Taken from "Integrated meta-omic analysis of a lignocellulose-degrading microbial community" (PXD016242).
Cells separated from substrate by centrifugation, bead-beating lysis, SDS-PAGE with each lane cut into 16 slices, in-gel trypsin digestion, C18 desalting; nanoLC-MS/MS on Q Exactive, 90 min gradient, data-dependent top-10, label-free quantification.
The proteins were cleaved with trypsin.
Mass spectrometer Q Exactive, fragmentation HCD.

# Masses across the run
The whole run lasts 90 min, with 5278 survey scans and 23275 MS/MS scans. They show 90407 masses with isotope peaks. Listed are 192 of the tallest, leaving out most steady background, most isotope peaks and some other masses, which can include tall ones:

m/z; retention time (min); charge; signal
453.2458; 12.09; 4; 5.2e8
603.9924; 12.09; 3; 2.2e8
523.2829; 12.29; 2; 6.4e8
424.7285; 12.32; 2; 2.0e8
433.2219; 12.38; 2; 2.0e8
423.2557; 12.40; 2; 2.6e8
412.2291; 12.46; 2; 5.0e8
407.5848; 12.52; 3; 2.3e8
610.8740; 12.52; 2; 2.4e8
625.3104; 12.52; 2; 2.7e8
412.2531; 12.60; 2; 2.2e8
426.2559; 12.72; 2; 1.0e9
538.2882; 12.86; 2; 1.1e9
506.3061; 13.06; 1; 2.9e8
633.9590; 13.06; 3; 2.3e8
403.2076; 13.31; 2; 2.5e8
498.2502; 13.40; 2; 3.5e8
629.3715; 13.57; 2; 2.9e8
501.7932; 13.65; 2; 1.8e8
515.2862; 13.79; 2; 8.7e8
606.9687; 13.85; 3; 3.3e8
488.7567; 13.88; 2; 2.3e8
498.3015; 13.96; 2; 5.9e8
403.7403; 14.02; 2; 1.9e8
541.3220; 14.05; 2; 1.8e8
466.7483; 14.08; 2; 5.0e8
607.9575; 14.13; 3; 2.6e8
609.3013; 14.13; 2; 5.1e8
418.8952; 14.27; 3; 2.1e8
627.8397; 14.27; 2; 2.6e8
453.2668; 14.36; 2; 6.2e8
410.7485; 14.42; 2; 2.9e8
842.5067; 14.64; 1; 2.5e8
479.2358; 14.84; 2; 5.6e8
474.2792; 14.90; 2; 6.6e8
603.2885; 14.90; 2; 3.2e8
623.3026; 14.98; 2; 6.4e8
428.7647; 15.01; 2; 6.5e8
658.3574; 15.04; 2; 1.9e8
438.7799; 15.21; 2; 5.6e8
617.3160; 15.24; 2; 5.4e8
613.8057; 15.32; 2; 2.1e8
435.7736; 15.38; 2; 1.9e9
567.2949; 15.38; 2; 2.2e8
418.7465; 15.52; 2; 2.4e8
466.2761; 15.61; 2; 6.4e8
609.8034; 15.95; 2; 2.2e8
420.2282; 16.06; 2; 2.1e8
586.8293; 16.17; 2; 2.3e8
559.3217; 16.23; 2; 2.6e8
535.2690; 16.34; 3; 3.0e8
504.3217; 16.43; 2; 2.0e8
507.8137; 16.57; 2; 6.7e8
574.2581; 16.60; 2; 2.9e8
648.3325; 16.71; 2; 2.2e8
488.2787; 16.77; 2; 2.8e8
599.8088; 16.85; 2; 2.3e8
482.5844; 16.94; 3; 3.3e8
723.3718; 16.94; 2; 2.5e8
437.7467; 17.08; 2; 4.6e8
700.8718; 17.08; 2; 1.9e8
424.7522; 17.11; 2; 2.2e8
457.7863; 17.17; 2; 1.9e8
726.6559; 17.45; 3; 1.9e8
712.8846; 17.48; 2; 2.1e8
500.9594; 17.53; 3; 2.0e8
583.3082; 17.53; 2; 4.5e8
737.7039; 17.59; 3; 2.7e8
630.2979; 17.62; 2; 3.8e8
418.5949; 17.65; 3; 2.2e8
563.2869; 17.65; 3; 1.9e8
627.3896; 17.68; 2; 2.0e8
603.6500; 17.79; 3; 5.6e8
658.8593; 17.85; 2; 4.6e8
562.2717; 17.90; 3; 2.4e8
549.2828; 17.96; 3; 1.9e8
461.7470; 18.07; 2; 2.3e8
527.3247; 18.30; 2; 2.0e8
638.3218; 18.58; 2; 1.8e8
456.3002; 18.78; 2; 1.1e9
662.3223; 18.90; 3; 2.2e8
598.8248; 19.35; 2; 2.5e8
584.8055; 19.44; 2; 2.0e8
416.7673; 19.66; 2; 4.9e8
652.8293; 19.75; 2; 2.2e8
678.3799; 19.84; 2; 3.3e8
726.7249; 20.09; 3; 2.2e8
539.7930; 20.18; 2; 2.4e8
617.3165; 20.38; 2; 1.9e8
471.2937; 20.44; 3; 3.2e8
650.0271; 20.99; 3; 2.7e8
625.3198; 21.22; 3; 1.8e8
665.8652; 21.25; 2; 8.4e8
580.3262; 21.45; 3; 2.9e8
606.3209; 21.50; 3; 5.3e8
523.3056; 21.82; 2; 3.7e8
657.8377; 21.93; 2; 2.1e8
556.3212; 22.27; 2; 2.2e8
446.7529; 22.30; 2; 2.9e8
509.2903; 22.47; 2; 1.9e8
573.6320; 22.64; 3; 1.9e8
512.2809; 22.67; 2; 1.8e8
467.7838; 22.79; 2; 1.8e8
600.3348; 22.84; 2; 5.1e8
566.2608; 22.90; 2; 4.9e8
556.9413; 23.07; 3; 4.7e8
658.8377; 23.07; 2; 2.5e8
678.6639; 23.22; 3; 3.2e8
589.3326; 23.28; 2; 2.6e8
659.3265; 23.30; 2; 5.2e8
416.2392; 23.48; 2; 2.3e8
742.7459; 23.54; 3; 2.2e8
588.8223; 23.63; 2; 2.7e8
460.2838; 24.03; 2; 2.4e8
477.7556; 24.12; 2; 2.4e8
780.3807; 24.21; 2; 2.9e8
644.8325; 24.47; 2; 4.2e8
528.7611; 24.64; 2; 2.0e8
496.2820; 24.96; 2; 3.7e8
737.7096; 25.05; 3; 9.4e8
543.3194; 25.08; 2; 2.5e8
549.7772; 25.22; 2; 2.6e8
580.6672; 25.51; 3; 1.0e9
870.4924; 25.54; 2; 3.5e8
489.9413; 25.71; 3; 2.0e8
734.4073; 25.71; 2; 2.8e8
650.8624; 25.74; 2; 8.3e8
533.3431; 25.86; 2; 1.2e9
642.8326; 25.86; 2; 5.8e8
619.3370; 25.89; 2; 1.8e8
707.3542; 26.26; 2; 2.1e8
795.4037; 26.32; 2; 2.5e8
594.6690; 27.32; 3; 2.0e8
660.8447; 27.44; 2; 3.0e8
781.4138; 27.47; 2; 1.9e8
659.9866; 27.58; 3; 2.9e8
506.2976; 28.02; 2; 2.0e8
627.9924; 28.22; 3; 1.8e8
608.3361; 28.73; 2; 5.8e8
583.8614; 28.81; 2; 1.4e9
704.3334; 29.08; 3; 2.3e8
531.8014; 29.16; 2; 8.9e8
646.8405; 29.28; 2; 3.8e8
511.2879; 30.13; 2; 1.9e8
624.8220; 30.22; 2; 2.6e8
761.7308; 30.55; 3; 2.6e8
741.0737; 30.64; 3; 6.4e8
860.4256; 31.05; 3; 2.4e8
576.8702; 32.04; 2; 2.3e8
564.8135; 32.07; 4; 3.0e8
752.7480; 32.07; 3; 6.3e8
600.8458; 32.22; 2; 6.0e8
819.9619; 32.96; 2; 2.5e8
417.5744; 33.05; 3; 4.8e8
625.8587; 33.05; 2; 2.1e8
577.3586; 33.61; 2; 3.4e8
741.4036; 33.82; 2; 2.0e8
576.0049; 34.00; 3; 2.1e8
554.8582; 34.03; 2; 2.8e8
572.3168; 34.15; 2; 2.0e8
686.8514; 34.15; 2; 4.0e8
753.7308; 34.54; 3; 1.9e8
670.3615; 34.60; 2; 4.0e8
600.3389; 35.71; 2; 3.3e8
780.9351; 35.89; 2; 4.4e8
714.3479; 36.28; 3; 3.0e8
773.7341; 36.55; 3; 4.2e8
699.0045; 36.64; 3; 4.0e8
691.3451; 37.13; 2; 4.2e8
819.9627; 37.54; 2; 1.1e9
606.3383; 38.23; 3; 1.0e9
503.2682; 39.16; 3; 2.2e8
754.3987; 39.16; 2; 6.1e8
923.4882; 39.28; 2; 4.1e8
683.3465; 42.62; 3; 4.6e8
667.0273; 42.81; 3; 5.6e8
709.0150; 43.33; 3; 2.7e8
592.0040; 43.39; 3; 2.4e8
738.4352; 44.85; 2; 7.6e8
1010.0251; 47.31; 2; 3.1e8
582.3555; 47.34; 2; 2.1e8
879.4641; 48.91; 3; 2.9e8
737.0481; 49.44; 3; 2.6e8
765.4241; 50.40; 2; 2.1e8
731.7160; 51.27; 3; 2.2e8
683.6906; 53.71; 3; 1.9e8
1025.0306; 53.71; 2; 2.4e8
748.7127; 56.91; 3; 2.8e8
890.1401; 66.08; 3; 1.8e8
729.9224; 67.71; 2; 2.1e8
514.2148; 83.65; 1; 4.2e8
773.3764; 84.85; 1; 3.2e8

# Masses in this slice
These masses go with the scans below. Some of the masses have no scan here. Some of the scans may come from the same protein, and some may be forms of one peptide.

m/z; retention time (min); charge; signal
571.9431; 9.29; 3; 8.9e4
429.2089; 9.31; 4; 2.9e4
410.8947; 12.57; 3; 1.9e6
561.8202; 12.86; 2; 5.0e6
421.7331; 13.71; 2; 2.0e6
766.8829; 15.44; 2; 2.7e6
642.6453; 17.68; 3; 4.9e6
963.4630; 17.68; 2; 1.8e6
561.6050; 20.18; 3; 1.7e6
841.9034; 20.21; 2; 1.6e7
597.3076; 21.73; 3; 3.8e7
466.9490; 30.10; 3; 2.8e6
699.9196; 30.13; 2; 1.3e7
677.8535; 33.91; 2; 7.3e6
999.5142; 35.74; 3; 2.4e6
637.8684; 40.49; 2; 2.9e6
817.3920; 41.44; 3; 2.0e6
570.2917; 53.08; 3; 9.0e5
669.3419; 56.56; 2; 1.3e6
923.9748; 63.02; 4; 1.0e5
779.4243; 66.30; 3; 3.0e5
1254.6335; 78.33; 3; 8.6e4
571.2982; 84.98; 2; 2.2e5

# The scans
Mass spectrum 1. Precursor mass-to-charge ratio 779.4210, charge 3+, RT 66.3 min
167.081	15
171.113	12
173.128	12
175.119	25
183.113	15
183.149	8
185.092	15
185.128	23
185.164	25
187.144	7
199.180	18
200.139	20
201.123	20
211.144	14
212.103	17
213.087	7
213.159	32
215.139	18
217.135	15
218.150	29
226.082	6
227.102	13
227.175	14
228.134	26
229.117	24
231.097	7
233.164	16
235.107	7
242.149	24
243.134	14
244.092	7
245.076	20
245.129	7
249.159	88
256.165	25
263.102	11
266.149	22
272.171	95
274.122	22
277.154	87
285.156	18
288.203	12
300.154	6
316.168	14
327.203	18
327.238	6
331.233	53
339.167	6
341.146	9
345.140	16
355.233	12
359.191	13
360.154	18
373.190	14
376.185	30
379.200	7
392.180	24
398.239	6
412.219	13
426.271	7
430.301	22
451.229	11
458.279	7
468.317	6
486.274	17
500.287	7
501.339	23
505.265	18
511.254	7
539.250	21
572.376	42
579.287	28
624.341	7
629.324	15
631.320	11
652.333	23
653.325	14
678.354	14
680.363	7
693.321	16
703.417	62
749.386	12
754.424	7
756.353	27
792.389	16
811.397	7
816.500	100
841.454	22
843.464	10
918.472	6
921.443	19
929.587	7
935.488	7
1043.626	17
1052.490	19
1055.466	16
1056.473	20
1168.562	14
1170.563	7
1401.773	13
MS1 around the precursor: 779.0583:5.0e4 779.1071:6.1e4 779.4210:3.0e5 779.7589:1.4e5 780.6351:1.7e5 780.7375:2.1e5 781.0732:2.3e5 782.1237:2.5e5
Peptide: IYLDFPSVGATENILMAAVLAK (99%)
Ions assigned: 200.139 = y(2)-H2O; 201.123 = y(2)-NH3; 218.150 = y(2); 228.134 = internal VGA; 242.149 = internal AAV; 249.159 = a(2); 274.122 = internal MAA; 277.154 = b(2); 316.168 = internal LMA; 331.233 = y(3); 345.140 = internal TEN; 355.233 = internal AAVL; 360.154 = internal DFP; 373.190 = internal MAAV; 376.185 = internal LDF; 392.180 = internal YLD; 412.219 = internal PSVGA; 430.301 = y(4); 501.339 = y(5); 505.265 = b(4); 539.250 = internal YLDF; 572.376 = y(6); 624.341 = a(5); 652.333 = b(5); 703.417 = y(7); 749.386 = b(6); 816.500 = y(8); 929.587 = y(9); 935.488 = b(8); 1043.626 = y(10); 1401.773 = y(14)

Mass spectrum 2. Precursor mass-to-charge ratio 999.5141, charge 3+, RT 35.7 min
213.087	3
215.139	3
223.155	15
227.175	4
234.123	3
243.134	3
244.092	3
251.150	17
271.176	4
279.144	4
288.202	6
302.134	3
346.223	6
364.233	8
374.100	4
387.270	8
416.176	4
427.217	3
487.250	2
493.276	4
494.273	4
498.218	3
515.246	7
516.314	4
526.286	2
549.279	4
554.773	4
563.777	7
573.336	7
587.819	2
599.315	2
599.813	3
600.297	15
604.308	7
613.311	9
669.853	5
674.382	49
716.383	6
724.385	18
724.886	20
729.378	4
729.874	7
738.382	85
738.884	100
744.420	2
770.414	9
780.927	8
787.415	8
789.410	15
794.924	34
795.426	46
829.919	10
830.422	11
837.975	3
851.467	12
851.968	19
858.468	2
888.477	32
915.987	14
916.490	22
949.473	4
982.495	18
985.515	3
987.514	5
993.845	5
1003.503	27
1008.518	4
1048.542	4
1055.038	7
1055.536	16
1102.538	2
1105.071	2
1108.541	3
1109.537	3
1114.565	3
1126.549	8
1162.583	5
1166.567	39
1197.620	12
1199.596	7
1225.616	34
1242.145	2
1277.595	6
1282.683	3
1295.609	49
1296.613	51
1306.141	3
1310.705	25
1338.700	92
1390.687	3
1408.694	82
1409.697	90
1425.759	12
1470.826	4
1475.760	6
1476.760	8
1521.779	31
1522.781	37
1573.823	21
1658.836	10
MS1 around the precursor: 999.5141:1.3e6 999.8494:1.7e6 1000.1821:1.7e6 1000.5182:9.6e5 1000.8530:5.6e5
Peptide: TAENVVRPDGSVVHIIEYDIDTGEVIR (99%)
Ions assigned: 271.176 = y(2)-NH3; 288.202 = y(2); 302.134 = b(3); 387.270 = y(3); 416.176 = b(4); 487.250 = a(5); 498.218 = b(5)-NH3; 515.246 = b(5); 516.314 = y(4); 554.773 = b(11)-H2O^2+; 563.777 = b(11)^2+; 573.336 = y(5); 604.308 = b(12)-H2O^2+; 613.311 = b(12)^2+; 674.382 = y(6); 770.414 = b(7); 789.410 = y(7); 982.495 = b(9); 993.845 = precursor-NH3^3+; 1108.541 = b(11)-H2O; 1109.537 = b(11)-H2O isotope; 1126.549 = b(11); 1162.583 = y(10)-H2O; 1197.620 = a(12); 1225.616 = b(12)

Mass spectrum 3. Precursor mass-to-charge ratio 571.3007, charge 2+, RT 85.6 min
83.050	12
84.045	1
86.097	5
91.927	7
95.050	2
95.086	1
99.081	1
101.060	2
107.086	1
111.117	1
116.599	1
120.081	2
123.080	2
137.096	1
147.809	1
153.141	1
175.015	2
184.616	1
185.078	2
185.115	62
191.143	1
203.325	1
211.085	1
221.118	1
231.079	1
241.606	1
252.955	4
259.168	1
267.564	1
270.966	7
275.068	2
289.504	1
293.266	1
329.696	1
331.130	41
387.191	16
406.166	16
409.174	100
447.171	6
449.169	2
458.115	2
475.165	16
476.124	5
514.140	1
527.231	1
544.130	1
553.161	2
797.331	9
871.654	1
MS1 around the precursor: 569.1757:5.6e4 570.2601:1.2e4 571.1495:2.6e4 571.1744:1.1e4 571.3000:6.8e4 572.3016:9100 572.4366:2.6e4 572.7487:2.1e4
Peptide: no reliable match

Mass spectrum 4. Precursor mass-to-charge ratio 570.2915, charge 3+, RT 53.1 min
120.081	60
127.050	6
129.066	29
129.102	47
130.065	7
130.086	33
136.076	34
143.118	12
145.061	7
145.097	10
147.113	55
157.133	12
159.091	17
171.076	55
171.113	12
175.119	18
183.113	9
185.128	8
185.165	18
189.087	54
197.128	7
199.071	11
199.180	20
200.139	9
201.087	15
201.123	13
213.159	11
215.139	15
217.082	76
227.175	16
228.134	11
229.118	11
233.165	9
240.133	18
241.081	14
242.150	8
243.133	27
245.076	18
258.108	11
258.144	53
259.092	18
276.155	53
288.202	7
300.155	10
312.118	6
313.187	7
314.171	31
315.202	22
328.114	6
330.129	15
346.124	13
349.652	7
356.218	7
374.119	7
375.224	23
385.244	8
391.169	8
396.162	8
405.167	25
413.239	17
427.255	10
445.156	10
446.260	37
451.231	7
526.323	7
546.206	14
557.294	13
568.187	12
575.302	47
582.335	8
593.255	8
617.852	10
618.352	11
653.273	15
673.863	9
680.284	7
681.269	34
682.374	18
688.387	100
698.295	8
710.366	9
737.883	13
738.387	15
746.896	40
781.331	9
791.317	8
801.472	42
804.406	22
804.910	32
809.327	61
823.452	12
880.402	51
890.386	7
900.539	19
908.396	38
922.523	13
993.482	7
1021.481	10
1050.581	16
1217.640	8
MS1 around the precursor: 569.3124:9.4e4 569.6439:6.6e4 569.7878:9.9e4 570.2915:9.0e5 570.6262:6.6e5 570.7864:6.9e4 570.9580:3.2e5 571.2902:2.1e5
Peptide: not identified

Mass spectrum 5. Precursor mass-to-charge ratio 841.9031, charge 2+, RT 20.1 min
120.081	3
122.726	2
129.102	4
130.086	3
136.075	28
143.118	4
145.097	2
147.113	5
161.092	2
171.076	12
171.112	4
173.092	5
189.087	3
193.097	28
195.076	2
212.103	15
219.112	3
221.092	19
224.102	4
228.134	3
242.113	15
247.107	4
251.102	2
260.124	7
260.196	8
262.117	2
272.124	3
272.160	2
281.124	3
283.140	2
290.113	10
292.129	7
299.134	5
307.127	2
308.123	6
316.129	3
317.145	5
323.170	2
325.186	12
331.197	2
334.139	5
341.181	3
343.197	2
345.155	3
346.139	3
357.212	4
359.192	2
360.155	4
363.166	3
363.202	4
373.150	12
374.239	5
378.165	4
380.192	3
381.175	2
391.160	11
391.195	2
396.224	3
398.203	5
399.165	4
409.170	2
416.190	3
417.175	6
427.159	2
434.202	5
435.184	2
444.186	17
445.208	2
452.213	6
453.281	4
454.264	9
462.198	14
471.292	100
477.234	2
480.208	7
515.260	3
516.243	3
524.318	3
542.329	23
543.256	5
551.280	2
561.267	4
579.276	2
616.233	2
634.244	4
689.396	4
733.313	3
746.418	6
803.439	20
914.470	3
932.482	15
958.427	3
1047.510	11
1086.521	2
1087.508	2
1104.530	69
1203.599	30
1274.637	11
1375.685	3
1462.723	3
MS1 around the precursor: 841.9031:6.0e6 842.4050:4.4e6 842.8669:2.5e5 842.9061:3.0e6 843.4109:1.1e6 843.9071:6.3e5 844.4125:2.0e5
Peptide: GYSTAVGDEGGFAPNLK (99%)
Ions assigned: 120.081 = F immonium; 129.102 = y(1)-H2O; 130.086 = y(1)-NH3; 136.075 = Y immonium; 143.118 = internal AV-CO; 145.097 = internal TA-CO; 147.113 = y(1); 161.092 = internal ST-CO; 171.076 = internal ST-H2O; 171.112 = internal AV; 173.092 = internal TA; 189.087 = internal ST; 193.097 = a(2); 212.103 = internal PN; 219.112 = internal FA; 221.092 = b(2); 228.134 = internal NL; 242.113 = internal STA-H2O; 251.102 = internal YS; 260.124 = internal STA; 260.196 = y(2); 262.117 = internal GGF; 272.124 = internal VGD; 272.160 = internal TAV; 283.140 = internal APN; 290.113 = b(3)-H2O; 308.123 = b(3); 325.186 = internal PNL; 357.212 = y(3)-NH3; 359.192 = internal STAV; 374.239 = y(3); 381.175 = a(4); 391.160 = b(4)-H2O; 396.224 = internal APNL; 409.170 = b(4); 452.213 = a(5); 453.281 = y(4)-H2O; 454.264 = y(4)-NH3; 462.198 = b(5)-H2O; 471.292 = y(4); 480.208 = b(5); 542.329 = y(5); 551.280 = a(6); 561.267 = b(6)-H2O; 579.276 = b(6); 689.396 = y(6); 733.313 = b(8)-H2O; 746.418 = y(7); 803.439 = y(8); 914.470 = y(9)-H2O; 932.482 = y(9); 1047.510 = y(10); 1086.521 = y(11)-H2O; 1087.508 = y(11)-NH3; 1104.530 = y(11); 1203.599 = y(12); 1274.637 = y(13); 1375.685 = y(14); 1462.723 = y(15)

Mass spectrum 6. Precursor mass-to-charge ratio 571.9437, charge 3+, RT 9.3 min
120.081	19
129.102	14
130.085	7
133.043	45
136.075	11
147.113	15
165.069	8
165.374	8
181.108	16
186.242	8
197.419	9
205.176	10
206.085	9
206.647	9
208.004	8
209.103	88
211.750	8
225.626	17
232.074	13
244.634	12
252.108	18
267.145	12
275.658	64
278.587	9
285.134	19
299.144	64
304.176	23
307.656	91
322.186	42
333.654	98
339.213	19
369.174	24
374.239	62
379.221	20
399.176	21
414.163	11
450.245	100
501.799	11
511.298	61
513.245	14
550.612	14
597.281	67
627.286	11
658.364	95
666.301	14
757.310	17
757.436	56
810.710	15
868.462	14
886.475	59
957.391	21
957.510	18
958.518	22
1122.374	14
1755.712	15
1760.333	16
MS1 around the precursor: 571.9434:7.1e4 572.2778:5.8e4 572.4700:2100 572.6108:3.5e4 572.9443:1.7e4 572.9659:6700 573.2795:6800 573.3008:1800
Peptide: HALQM[+15.9949]C[+57.0215]AEVFHNLK (99%)
Ions assigned: 120.081 = F immonium; 129.102 = y(1)-H2O; 130.085 = y(1)-NH3; 133.043 = C(cam) immonium; 147.113 = y(1); 181.108 = a(2); 209.103 = b(2); 225.626 = b(4)^2+; 232.074 = internal C[+57.0215]A; 252.108 = internal HN; 285.134 = internal FH; 299.144 = b(5)^2+; 304.176 = b(3)-H2O; 322.186 = b(3); 374.239 = y(3); 379.221 = y(6)^2+; 399.176 = internal FHN; 450.245 = b(4); 511.298 = y(4); 513.245 = internal EVFH; 550.612 = precursor-CH4SO^3+; 597.281 = b(5); 658.364 = y(5); 757.310 = b(6); 757.436 = y(6); 868.462 = y(7)-H2O; 886.475 = y(7); 957.391 = b(8); 957.510 = y(8); 958.518 = y(8) isotope

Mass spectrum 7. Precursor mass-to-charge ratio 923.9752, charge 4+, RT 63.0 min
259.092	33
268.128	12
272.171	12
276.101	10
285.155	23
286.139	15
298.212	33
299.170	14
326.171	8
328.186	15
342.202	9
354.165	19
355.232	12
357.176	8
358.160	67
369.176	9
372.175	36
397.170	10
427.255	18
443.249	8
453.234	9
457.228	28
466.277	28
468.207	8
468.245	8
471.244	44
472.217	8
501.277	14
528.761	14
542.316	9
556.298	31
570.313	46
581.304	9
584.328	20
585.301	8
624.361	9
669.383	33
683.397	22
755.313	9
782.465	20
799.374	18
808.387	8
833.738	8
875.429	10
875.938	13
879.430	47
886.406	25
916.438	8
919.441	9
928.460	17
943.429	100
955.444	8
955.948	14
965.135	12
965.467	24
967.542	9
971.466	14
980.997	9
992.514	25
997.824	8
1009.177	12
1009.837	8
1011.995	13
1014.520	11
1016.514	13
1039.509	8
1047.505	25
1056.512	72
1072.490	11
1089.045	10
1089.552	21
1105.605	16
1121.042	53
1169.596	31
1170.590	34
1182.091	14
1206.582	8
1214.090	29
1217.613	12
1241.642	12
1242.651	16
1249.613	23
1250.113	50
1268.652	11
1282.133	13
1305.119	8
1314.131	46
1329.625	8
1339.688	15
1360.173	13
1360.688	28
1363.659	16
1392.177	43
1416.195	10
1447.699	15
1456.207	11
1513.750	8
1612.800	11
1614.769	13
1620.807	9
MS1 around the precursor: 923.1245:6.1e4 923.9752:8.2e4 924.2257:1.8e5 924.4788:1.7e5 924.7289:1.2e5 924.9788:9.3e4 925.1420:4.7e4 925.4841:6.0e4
Peptide: VVVEELLQGPEASVFALC[+57.0215]NGADAVILGTAM[+57.0215]DYKR (20%) / VVVEELLQGPEASVFALC[+57.0215]NGAD[+57.0215]AVILGTAMDYKR (15%)
Ions assigned for the leading candidate: 298.212 = b(3); 427.255 = b(4); 466.277 = y(3); 556.298 = b(5); 581.304 = y(4); 669.383 = b(6); 782.465 = b(7); 928.460 = y(26)^3+; 967.542 = b(9); 1039.509 = y(19)-H2O^2+; 1089.552 = y(30)^3+; 1206.582 = y(22)-NH3^2+; 1363.659 = y(25)^2+; 1392.177 = y(26)^2+; 1447.699 = y(27)-NH3^2+; 1456.207 = y(27)^2+; 1620.807 = y(15)-NH3

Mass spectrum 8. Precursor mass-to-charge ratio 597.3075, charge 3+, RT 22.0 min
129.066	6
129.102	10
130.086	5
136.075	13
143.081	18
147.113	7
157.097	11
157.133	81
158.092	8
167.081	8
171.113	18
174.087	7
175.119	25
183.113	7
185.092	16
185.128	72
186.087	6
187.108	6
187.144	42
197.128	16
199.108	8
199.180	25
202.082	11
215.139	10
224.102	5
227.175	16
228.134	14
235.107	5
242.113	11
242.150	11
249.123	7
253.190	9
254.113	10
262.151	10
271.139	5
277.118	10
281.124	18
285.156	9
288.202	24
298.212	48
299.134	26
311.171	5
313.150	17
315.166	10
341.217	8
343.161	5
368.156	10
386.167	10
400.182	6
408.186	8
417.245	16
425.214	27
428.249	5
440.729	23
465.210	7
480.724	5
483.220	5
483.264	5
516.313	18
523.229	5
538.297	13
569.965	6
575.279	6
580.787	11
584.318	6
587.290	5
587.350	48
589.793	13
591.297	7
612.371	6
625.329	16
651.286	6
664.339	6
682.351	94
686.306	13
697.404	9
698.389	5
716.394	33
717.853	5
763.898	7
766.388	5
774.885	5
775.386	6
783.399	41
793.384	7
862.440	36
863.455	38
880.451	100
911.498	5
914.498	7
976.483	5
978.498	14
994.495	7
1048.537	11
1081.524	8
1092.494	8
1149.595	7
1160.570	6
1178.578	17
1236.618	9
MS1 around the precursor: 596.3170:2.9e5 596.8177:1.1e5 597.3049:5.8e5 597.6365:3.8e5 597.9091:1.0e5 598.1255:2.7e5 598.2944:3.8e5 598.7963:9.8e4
Peptide: no confident match

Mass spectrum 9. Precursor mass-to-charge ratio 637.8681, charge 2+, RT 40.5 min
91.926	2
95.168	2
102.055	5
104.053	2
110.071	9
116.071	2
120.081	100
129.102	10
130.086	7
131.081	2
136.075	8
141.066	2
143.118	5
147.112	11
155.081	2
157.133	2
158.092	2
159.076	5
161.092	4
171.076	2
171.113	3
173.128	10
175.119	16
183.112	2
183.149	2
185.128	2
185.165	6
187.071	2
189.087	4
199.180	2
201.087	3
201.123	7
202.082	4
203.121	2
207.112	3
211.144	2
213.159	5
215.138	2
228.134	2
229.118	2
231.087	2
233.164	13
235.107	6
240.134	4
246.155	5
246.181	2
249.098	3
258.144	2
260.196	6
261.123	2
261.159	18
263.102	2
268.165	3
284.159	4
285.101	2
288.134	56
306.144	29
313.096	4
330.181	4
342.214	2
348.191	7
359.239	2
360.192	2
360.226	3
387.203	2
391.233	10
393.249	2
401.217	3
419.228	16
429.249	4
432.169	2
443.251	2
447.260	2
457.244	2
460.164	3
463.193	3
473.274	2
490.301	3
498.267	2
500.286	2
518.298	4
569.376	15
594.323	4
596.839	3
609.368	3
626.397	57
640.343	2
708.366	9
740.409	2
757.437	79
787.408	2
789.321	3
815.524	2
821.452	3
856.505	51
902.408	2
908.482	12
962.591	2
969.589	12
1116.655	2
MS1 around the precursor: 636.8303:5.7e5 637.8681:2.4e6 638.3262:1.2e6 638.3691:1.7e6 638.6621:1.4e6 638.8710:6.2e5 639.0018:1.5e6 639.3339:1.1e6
Peptide: ASFLVMGPLLAR (99%)
Ions assigned: 104.053 = M immonium; 120.081 = F immonium; 131.081 = a(2); 141.066 = b(2)-H2O; 155.081 = internal GP; 157.133 = internal LA-CO; 158.092 = y(1)-NH3; 159.076 = b(2); 175.119 = y(1); 183.149 = internal PL-CO; 185.128 = internal LA; 185.165 = internal LV-CO; 207.112 = internal SF-CO; 211.144 = internal PL; 213.159 = internal LV; 233.164 = internal FL-CO; 235.107 = internal SF; 246.155 = y(2); 261.159 = internal FL; 268.165 = internal GPL; 288.134 = b(3)-H2O; 306.144 = b(3); 330.181 = internal SFL-H2O; 342.214 = y(3)-NH3; 348.191 = internal SFL; 359.239 = y(3); 360.226 = internal FLV; 391.233 = a(4); 401.217 = b(4)-H2O; 419.228 = b(4); 447.260 = internal SFLV; 490.301 = a(5); 500.286 = b(5)-H2O; 518.298 = b(5); 569.376 = y(5); 609.368 = y(6)-NH3; 626.397 = y(6); 740.409 = y(7)-NH3; 757.437 = y(7); 856.505 = y(8); 969.589 = y(9); 1116.655 = y(10)
Likely co-fragmented peptide: TSIFDAEAGISLNSNFVK, charge 3, m/z 638.33; its peaks: 147.112 = y(1); 189.087 = b(2); 246.181 = y(2); 393.249 = y(3); 594.323 = y(5); 708.366 = y(6); 821.452 = y(7); 908.482 = y(8)

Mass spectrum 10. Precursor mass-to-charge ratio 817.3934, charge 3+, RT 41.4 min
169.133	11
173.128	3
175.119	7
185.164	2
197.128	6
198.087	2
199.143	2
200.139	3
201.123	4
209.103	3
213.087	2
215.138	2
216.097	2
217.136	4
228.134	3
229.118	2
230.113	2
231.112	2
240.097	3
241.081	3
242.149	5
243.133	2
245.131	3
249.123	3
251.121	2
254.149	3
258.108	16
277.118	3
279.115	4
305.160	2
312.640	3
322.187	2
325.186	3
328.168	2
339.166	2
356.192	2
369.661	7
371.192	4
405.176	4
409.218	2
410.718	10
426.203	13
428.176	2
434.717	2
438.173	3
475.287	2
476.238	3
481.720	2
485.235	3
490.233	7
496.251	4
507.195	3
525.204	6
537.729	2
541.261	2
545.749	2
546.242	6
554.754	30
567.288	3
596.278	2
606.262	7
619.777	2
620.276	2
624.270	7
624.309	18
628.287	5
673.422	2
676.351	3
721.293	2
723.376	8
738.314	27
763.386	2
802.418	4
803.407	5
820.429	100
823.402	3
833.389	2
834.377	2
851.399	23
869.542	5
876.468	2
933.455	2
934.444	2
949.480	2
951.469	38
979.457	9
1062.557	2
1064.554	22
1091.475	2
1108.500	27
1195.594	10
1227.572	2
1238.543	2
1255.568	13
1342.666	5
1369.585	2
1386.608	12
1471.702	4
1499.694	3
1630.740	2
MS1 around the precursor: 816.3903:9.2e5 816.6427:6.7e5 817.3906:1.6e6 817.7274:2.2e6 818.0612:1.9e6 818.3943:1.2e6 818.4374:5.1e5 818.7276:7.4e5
Peptide: HADNSVNIQEFMIMPVGASSFR (99%)
Ions assigned: 169.133 = internal PV-CO; 175.119 = y(1); 197.128 = internal PV; 198.087 = internal GAS-H2O; 200.139 = internal NI-CO; 209.103 = b(2); 216.097 = internal GAS; 217.136 = internal MI-CO; 228.134 = internal NI; 230.113 = internal QE-CO; 240.097 = internal QE-H2O; 242.149 = internal IQ; 245.131 = internal MI; 249.123 = internal EF-CO; 251.121 = internal FM-CO; 254.149 = internal PVG; 258.108 = internal QE; 277.118 = internal EF; 279.115 = internal FM; 305.160 = y(2)-NH3; 312.640 = b(6)^2+; 322.187 = y(2); 325.186 = internal PVGA; 328.168 = internal MPV; 356.192 = internal NIQ; 369.661 = b(7)^2+; 371.192 = internal IQE; 405.176 = internal QEF; 409.218 = y(3); 410.718 = y(8)^2+; 426.203 = b(8)^2+; 438.173 = b(4); 476.238 = y(9)^2+; 481.720 = b(9)-NH3^2+; 485.235 = internal NIQE; 490.233 = b(9)^2+; 496.251 = y(4); 507.195 = b(5)-H2O; 525.204 = b(5); 545.749 = b(10)-H2O^2+; 546.242 = b(10)-NH3^2+; 554.754 = b(10)^2+; 567.288 = y(5); 596.278 = a(6); 606.262 = b(6)-H2O; 619.777 = b(11)-NH3^2+; 620.276 = b(11)-NH3^2+ isotope; 624.270 = b(6); 624.309 = y(6); 628.287 = b(11)^2+; 721.293 = b(7)-NH3; 723.376 = y(7); 738.314 = b(7); 802.418 = y(8)-H2O; 803.407 = y(8)-NH3; 820.429 = y(8); 823.402 = a(8); 833.389 = b(8)-H2O; 834.377 = b(8)-NH3; 851.399 = b(8); 933.455 = y(9)-H2O; 934.444 = y(9)-NH3; 951.469 = y(9); 979.457 = b(9); 1064.554 = y(10); 1091.475 = b(10)-NH3; 1108.500 = b(10); 1195.594 = y(11); 1227.572 = a(11); 1238.543 = b(11)-NH3; 1255.568 = b(11); 1342.666 = y(12); 1369.585 = b(12)-NH3; 1386.608 = b(12); 1471.702 = y(13); 1499.694 = b(13); 1630.740 = b(14)

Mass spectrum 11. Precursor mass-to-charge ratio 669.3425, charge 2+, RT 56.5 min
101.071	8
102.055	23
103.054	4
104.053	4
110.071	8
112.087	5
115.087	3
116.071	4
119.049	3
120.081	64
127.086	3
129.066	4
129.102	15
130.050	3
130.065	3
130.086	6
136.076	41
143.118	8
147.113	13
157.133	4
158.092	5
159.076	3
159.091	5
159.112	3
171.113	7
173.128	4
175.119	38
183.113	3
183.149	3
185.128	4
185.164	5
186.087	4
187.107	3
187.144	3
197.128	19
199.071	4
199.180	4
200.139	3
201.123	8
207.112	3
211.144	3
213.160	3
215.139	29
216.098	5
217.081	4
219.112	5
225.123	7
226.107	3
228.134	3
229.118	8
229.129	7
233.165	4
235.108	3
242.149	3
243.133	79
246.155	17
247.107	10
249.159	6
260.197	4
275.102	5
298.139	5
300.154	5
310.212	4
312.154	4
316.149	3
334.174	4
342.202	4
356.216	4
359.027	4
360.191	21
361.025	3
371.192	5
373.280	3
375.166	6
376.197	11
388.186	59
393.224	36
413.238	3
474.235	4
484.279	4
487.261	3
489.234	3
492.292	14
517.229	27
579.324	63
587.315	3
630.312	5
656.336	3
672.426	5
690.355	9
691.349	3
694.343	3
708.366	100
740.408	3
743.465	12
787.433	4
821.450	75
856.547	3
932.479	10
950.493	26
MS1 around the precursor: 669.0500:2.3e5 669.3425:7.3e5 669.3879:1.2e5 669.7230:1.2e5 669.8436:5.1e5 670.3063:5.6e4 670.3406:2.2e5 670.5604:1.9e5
Peptide: [-17.0265]-QYLEIESVFAR (99%)
Ions assigned: 101.071 = Q immonium; 102.055 = E immonium; 112.087 = R-NH3 immonium; 120.081 = F immonium; 136.076 = Y immonium; 158.092 = y(1)-NH3; 159.112 = internal SV-CO; 175.119 = y(1); 187.107 = internal SV; 199.071 = internal ES-H2O; 215.139 = internal LE-CO; 217.081 = internal ES; 219.112 = internal FA; 225.123 = internal LE-H2O; 229.129 = y(2)-NH3; 243.133 = internal LE; 246.155 = y(2); 247.107 = a(2); 275.102 = b(2); 298.139 = internal ESV-H2O; 316.149 = internal ESV; 334.174 = internal SVF; 356.216 = internal LEI; 360.191 = a(3); 376.197 = y(3)-NH3; 388.186 = b(3); 393.224 = y(3); 489.234 = a(4); 492.292 = y(4); 517.229 = b(4); 579.324 = y(5); 630.312 = b(5); 690.355 = y(6)-H2O; 708.366 = y(6); 821.450 = y(7); 932.479 = y(8)-H2O; 950.493 = y(8)
Likely co-fragmented peptide: LPYNVSLFSQIAAVEILK, charge 3, m/z 669.05; its peaks: 147.113 = y(1); 211.144 = b(2); 260.197 = y(2); 373.280 = y(3); 587.315 = b(5); 672.426 = y(6); 743.465 = y(7); 787.433 = b(7); 856.547 = y(8)

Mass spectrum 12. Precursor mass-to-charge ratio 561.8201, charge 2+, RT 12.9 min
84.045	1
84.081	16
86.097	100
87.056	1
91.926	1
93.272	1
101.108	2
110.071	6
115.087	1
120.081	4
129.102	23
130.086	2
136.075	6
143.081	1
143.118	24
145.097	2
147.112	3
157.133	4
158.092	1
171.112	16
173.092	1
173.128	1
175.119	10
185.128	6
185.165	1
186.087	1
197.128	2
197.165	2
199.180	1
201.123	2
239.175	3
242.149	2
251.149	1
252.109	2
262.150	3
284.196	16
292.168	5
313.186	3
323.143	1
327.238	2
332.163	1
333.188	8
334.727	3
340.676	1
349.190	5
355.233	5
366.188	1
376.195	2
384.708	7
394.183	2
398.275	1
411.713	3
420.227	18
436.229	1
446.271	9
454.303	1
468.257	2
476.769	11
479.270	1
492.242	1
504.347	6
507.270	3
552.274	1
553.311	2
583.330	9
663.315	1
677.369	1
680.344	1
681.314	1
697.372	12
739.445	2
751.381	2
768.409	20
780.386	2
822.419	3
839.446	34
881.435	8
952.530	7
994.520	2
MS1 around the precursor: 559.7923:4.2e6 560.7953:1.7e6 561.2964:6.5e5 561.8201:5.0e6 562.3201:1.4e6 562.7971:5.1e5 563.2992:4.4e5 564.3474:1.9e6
Peptide: GLIAANHLASR (99%)
Ions assigned: 86.097 = L/I immonium; 87.056 = N immonium; 110.071 = H immonium; 115.087 = internal AA-CO; 143.081 = internal AA; 143.118 = a(2); 157.133 = internal IA-CO; 158.092 = y(1)-NH3; 171.112 = b(2); 175.119 = y(1); 185.128 = internal IA; 186.087 = internal AN; 251.149 = internal HL; 252.109 = internal NH; 262.150 = y(2); 284.196 = b(3); 292.168 = y(5)^2+; 323.143 = internal ANH; 327.238 = a(4); 333.188 = y(3); 340.676 = y(6)-NH3^2+; 349.190 = y(6)^2+; 355.233 = b(4); 376.195 = y(7)-NH3^2+; 384.708 = y(7)^2+; 394.183 = internal AANH; 411.713 = y(8)-NH3^2+; 420.227 = y(8)^2+; 436.229 = internal ANHL; 446.271 = y(4); 468.257 = y(9)-NH3^2+; 476.769 = y(9)^2+; 553.311 = precursor-NH3^2+; 583.330 = y(5); 677.369 = b(7); 680.344 = y(6)-NH3; 697.372 = y(6); 751.381 = y(7)-NH3; 768.409 = y(7); 822.419 = y(8)-NH3; 839.446 = y(8); 952.530 = y(9)

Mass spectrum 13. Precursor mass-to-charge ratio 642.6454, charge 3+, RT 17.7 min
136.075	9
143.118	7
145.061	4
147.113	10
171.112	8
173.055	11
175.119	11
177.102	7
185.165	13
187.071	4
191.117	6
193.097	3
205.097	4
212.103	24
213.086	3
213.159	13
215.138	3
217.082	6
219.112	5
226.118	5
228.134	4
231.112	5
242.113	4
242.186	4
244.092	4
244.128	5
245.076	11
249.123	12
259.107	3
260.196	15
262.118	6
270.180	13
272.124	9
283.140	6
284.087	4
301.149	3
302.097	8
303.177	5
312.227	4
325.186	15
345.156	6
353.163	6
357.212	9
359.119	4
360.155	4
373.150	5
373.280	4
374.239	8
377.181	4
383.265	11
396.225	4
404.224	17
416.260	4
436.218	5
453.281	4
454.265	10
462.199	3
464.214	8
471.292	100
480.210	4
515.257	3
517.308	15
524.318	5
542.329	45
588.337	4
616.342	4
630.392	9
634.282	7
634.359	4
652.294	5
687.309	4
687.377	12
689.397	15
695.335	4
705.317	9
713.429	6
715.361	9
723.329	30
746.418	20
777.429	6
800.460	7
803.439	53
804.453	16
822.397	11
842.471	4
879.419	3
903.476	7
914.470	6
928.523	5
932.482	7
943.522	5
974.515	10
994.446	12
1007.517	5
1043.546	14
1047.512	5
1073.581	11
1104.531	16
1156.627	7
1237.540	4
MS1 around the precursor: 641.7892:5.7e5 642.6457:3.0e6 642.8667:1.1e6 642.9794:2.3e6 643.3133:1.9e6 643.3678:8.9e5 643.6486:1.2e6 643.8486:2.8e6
Relative to scan 5, the neutral mass is about 243.12 Da heavier. The peaks in common include that scan's y(4), y(5), y(6), y(7), y(8), y(9), y(10) and y(11). Shifted by that mass: that scan's b(2) to 464.214 (b(4) here), b(4) to 652.294 (b(6) here), b(5) to 723.329 (b(7) here), b(6) to 822.397 (b(8) here).
Peptide: DKGYSTAVGDEGGFAPNLK (99%)
Ions assigned: 136.075 = Y immonium; 143.118 = internal AV-CO; 145.061 = internal GD-CO; 147.113 = y(1); 171.112 = internal AV; 173.055 = internal GD; 177.102 = internal GF-CO; 187.071 = internal EG; 191.117 = internal FA-CO; 205.097 = internal GF; 212.103 = internal PN; 217.082 = internal DE-CO; 219.112 = internal FA; 226.118 = b(2)-H2O; 228.134 = internal NL; 242.186 = y(2)-H2O; 244.092 = internal EGG; 244.128 = b(2); 245.076 = internal DE; 260.196 = y(2); 262.118 = internal GGF; 272.124 = internal VGD; 283.140 = b(3)-H2O; 284.087 = internal GDE-H2O; 301.149 = b(3); 302.097 = internal GDE; 325.186 = internal PNL; 353.163 = b(7)-H2O^2+; 357.212 = y(3)-NH3; 359.119 = internal GDEG; 374.239 = y(3); 396.225 = internal APNL; 436.218 = a(4); 453.281 = y(4)-H2O; 454.265 = y(4)-NH3; 464.214 = b(4); 471.292 = y(4); 515.257 = y(10)-H2O^2+; 542.329 = y(5); 634.282 = b(6)-H2O; 652.294 = b(6); 689.397 = y(6); 695.335 = a(7); 705.317 = b(7)-H2O; 723.329 = b(7); 746.418 = y(7); 803.439 = y(8); 822.397 = b(8); 879.419 = b(9); 914.470 = y(9)-H2O; 932.482 = y(9); 994.446 = b(10); 1047.512 = y(10); 1104.531 = y(11); 1237.540 = b(13)

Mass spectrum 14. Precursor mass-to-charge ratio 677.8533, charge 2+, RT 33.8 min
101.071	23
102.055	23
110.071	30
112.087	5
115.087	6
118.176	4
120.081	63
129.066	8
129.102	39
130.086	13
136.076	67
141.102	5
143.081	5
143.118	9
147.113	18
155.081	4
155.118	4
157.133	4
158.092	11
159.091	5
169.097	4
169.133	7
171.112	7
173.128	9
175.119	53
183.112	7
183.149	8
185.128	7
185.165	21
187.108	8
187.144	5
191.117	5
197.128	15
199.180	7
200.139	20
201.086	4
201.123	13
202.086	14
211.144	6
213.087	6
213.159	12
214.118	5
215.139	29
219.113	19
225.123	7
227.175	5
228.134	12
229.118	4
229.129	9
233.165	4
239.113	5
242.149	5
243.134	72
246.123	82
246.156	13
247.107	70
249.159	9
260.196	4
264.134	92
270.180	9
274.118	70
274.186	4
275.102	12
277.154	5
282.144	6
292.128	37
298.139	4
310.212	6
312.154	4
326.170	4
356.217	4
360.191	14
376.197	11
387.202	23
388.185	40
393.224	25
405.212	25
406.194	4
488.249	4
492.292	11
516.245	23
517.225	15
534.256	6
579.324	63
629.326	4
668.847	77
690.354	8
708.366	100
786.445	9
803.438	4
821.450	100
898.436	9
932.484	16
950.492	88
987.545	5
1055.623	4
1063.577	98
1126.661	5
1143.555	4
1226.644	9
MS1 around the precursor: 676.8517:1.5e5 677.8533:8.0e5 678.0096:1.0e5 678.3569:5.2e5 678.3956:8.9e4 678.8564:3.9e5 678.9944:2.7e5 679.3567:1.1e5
Compared with scan 11, the neutral mass is about 17.02 Da heavier. Shared peaks include scan 11's y(1), y(2), y(3), y(4), y(5), y(6), y(7) and y(8). Moved by the same mass: that scan's b(2) to 292.128, b(3) to 405.212, b(4) to 534.256.
Peptide: QYLEIESVFAR (99%)
Ions assigned: 101.071 = a(1); 102.055 = E immonium; 112.087 = R-NH3 immonium; 120.081 = F immonium; 136.076 = Y immonium; 158.092 = y(1)-NH3; 169.097 = internal SV-H2O; 175.119 = y(1); 187.108 = internal SV; 191.117 = internal FA-CO; 215.139 = internal LE-CO; 219.113 = internal FA; 225.123 = internal LE-H2O; 229.129 = y(2)-NH3; 243.134 = internal LE; 246.156 = y(2); 249.159 = internal YL-CO; 264.134 = a(2); 274.118 = b(2)-H2O; 275.102 = b(2)-NH3; 277.154 = internal YL; 292.128 = b(2); 356.217 = internal LEI; 376.197 = y(3)-NH3; 387.202 = b(3)-H2O; 388.185 = b(3)-NH3; 393.224 = y(3); 405.212 = b(3); 406.194 = internal YLE; 492.292 = y(4); 516.245 = b(4)-H2O; 517.225 = b(4)-NH3; 534.256 = b(4); 579.324 = y(5); 629.326 = b(5)-H2O; 668.847 = precursor-H2O^2+; 690.354 = y(6)-H2O; 708.366 = y(6); 803.438 = y(7)-H2O; 821.450 = y(7); 932.484 = y(8)-H2O; 950.492 = y(8); 1063.577 = y(9); 1226.644 = y(10)

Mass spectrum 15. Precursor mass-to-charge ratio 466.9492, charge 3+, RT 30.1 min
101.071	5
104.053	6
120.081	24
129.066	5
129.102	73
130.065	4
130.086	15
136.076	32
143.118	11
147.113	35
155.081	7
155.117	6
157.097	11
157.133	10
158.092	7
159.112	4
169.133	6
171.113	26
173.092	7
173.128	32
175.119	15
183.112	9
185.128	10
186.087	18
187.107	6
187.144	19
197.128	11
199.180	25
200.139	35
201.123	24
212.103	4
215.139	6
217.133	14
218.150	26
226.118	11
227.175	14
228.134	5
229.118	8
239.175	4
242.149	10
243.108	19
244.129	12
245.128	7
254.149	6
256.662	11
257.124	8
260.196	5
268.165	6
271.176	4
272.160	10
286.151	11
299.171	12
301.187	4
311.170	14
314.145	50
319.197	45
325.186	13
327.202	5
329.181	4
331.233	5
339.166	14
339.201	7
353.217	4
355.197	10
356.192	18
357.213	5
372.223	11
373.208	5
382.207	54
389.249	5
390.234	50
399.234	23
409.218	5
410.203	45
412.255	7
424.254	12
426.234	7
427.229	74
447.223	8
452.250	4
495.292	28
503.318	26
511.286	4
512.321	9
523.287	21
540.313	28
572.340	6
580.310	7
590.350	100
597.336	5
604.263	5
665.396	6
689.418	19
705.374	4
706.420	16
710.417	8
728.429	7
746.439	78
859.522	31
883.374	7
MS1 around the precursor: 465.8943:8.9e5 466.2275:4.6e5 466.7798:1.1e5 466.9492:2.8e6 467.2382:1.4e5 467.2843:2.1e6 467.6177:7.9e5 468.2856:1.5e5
Peptide: LGANAILGVSLATAK (99%)
Ions assigned: 101.071 = internal GA-CO; 129.066 = internal GA; 129.102 = y(1)-H2O; 130.086 = y(1)-NH3; 143.118 = a(2); 147.113 = y(1); 155.081 = internal AT-H2O; 157.097 = internal GV; 157.133 = internal AI-CO; 158.092 = internal AN-CO; 171.113 = b(2); 173.092 = internal AT; 185.128 = internal AI; 186.087 = internal AN; 187.107 = y(4)-NH3^2+; 199.180 = internal IL-CO; 200.139 = y(2)-H2O; 201.123 = y(2)-NH3; 218.150 = y(2); 226.118 = internal GVS-H2O; 227.175 = internal IL; 242.149 = b(3); 243.108 = internal GAN; 244.129 = internal GVS; 254.149 = internal SLA-H2O; 257.124 = internal ANA; 272.160 = internal SLA; 299.171 = internal NAI; 301.187 = y(3)-H2O; 314.145 = internal GANA; 319.197 = y(3); 339.166 = b(4)-NH3; 356.192 = b(4); 357.213 = internal LGVS; 372.223 = y(4)-H2O; 373.208 = y(4)-NH3; 390.234 = y(4); 399.234 = a(5); 409.218 = b(5)-H2O; 410.203 = b(5)-NH3; 412.255 = internal NAIL; 427.229 = b(5); 503.318 = y(5); 512.321 = a(6); 523.287 = b(6)-NH3; 540.313 = b(6); 572.340 = y(6)-H2O; 590.350 = y(6); 689.418 = y(7); 710.417 = b(8); 728.429 = y(8)-H2O; 746.439 = y(8); 859.522 = y(9)

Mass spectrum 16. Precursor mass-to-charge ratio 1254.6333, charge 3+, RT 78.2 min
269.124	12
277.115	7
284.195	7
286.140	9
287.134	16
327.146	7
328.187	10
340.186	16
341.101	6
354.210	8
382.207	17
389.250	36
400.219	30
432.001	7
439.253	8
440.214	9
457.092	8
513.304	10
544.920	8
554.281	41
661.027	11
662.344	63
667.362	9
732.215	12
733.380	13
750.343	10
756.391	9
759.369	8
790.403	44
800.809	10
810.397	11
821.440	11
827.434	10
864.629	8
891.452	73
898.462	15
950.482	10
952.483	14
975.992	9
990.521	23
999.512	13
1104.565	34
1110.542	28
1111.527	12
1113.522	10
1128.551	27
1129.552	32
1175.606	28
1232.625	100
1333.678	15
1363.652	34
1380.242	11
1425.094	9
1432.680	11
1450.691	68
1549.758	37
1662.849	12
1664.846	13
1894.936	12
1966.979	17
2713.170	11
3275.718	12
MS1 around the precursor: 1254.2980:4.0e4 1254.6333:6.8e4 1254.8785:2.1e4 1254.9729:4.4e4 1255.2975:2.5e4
Peptide: no peptide assigned

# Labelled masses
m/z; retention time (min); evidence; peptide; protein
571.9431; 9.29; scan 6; HALQM[+15.9949]C[+57.0215]AEVFHNLK; eno
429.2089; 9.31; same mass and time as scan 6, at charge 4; HALQM[+15.9949]C[+57.0215]AEVFHNLK; eno
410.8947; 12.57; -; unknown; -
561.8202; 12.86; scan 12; GLIAANHLASR; ugl
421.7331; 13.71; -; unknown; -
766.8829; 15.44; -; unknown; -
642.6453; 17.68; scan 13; DKGYSTAVGDEGGFAPNLK; eno
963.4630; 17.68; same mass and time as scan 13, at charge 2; DKGYSTAVGDEGGFAPNLK; eno
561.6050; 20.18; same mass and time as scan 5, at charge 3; GYSTAVGDEGGFAPNLK; eno
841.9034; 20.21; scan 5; GYSTAVGDEGGFAPNLK; eno
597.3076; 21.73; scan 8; unknown; -
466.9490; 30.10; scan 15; LGANAILGVSLATAK; eno
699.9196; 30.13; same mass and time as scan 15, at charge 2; LGANAILGVSLATAK; eno
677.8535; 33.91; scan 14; QYLEIESVFAR; eno
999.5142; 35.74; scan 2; TAENVVRPDGSVVHIIEYDIDTGEVIR; ugl
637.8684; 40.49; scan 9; ASFLVMGPLLAR; murA1
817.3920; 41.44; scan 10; HADNSVNIQEFMIMPVGASSFR; eno
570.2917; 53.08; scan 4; unknown; -
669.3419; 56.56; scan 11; [-17.0265]-QYLEIESVFAR; eno
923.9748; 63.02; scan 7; VVVEELLQGPEASVFALC[+57.0215]NGADAVILGTAM[+57.0215]DYKR (only a guess); purD, if the peptide is right
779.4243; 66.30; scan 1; IYLDFPSVGATENILMAAVLAK; murA1
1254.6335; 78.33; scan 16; unknown; -
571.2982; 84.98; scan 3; unknown; -

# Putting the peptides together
- Scans 1 and 9: 2 peptides of UDP-N-acetylglucosamine 1-carboxyvinyltransferase (murA1, L7VLL8, Thermoclostridium stercorarium). These scans cover residues 95-106 and 159-180 of its 418 residues.
- Scans 2 and 12: 2 peptides of Unsaturated glucuronyl hydrolase Ugl (ugl, L7VRN9, Thermoclostridium stercorarium). These scans cover residues 128-138 and 192-218 of its 379 residues.
- Scans 5, 6, 10, 11, 13, 14 and 15: 6 peptides of Enolase (eno, A3DBQ5, Acetivibrio thermocellus). These scans cover residues 3-13, 109-123, 158-193 and 198-216 of its 433 residues.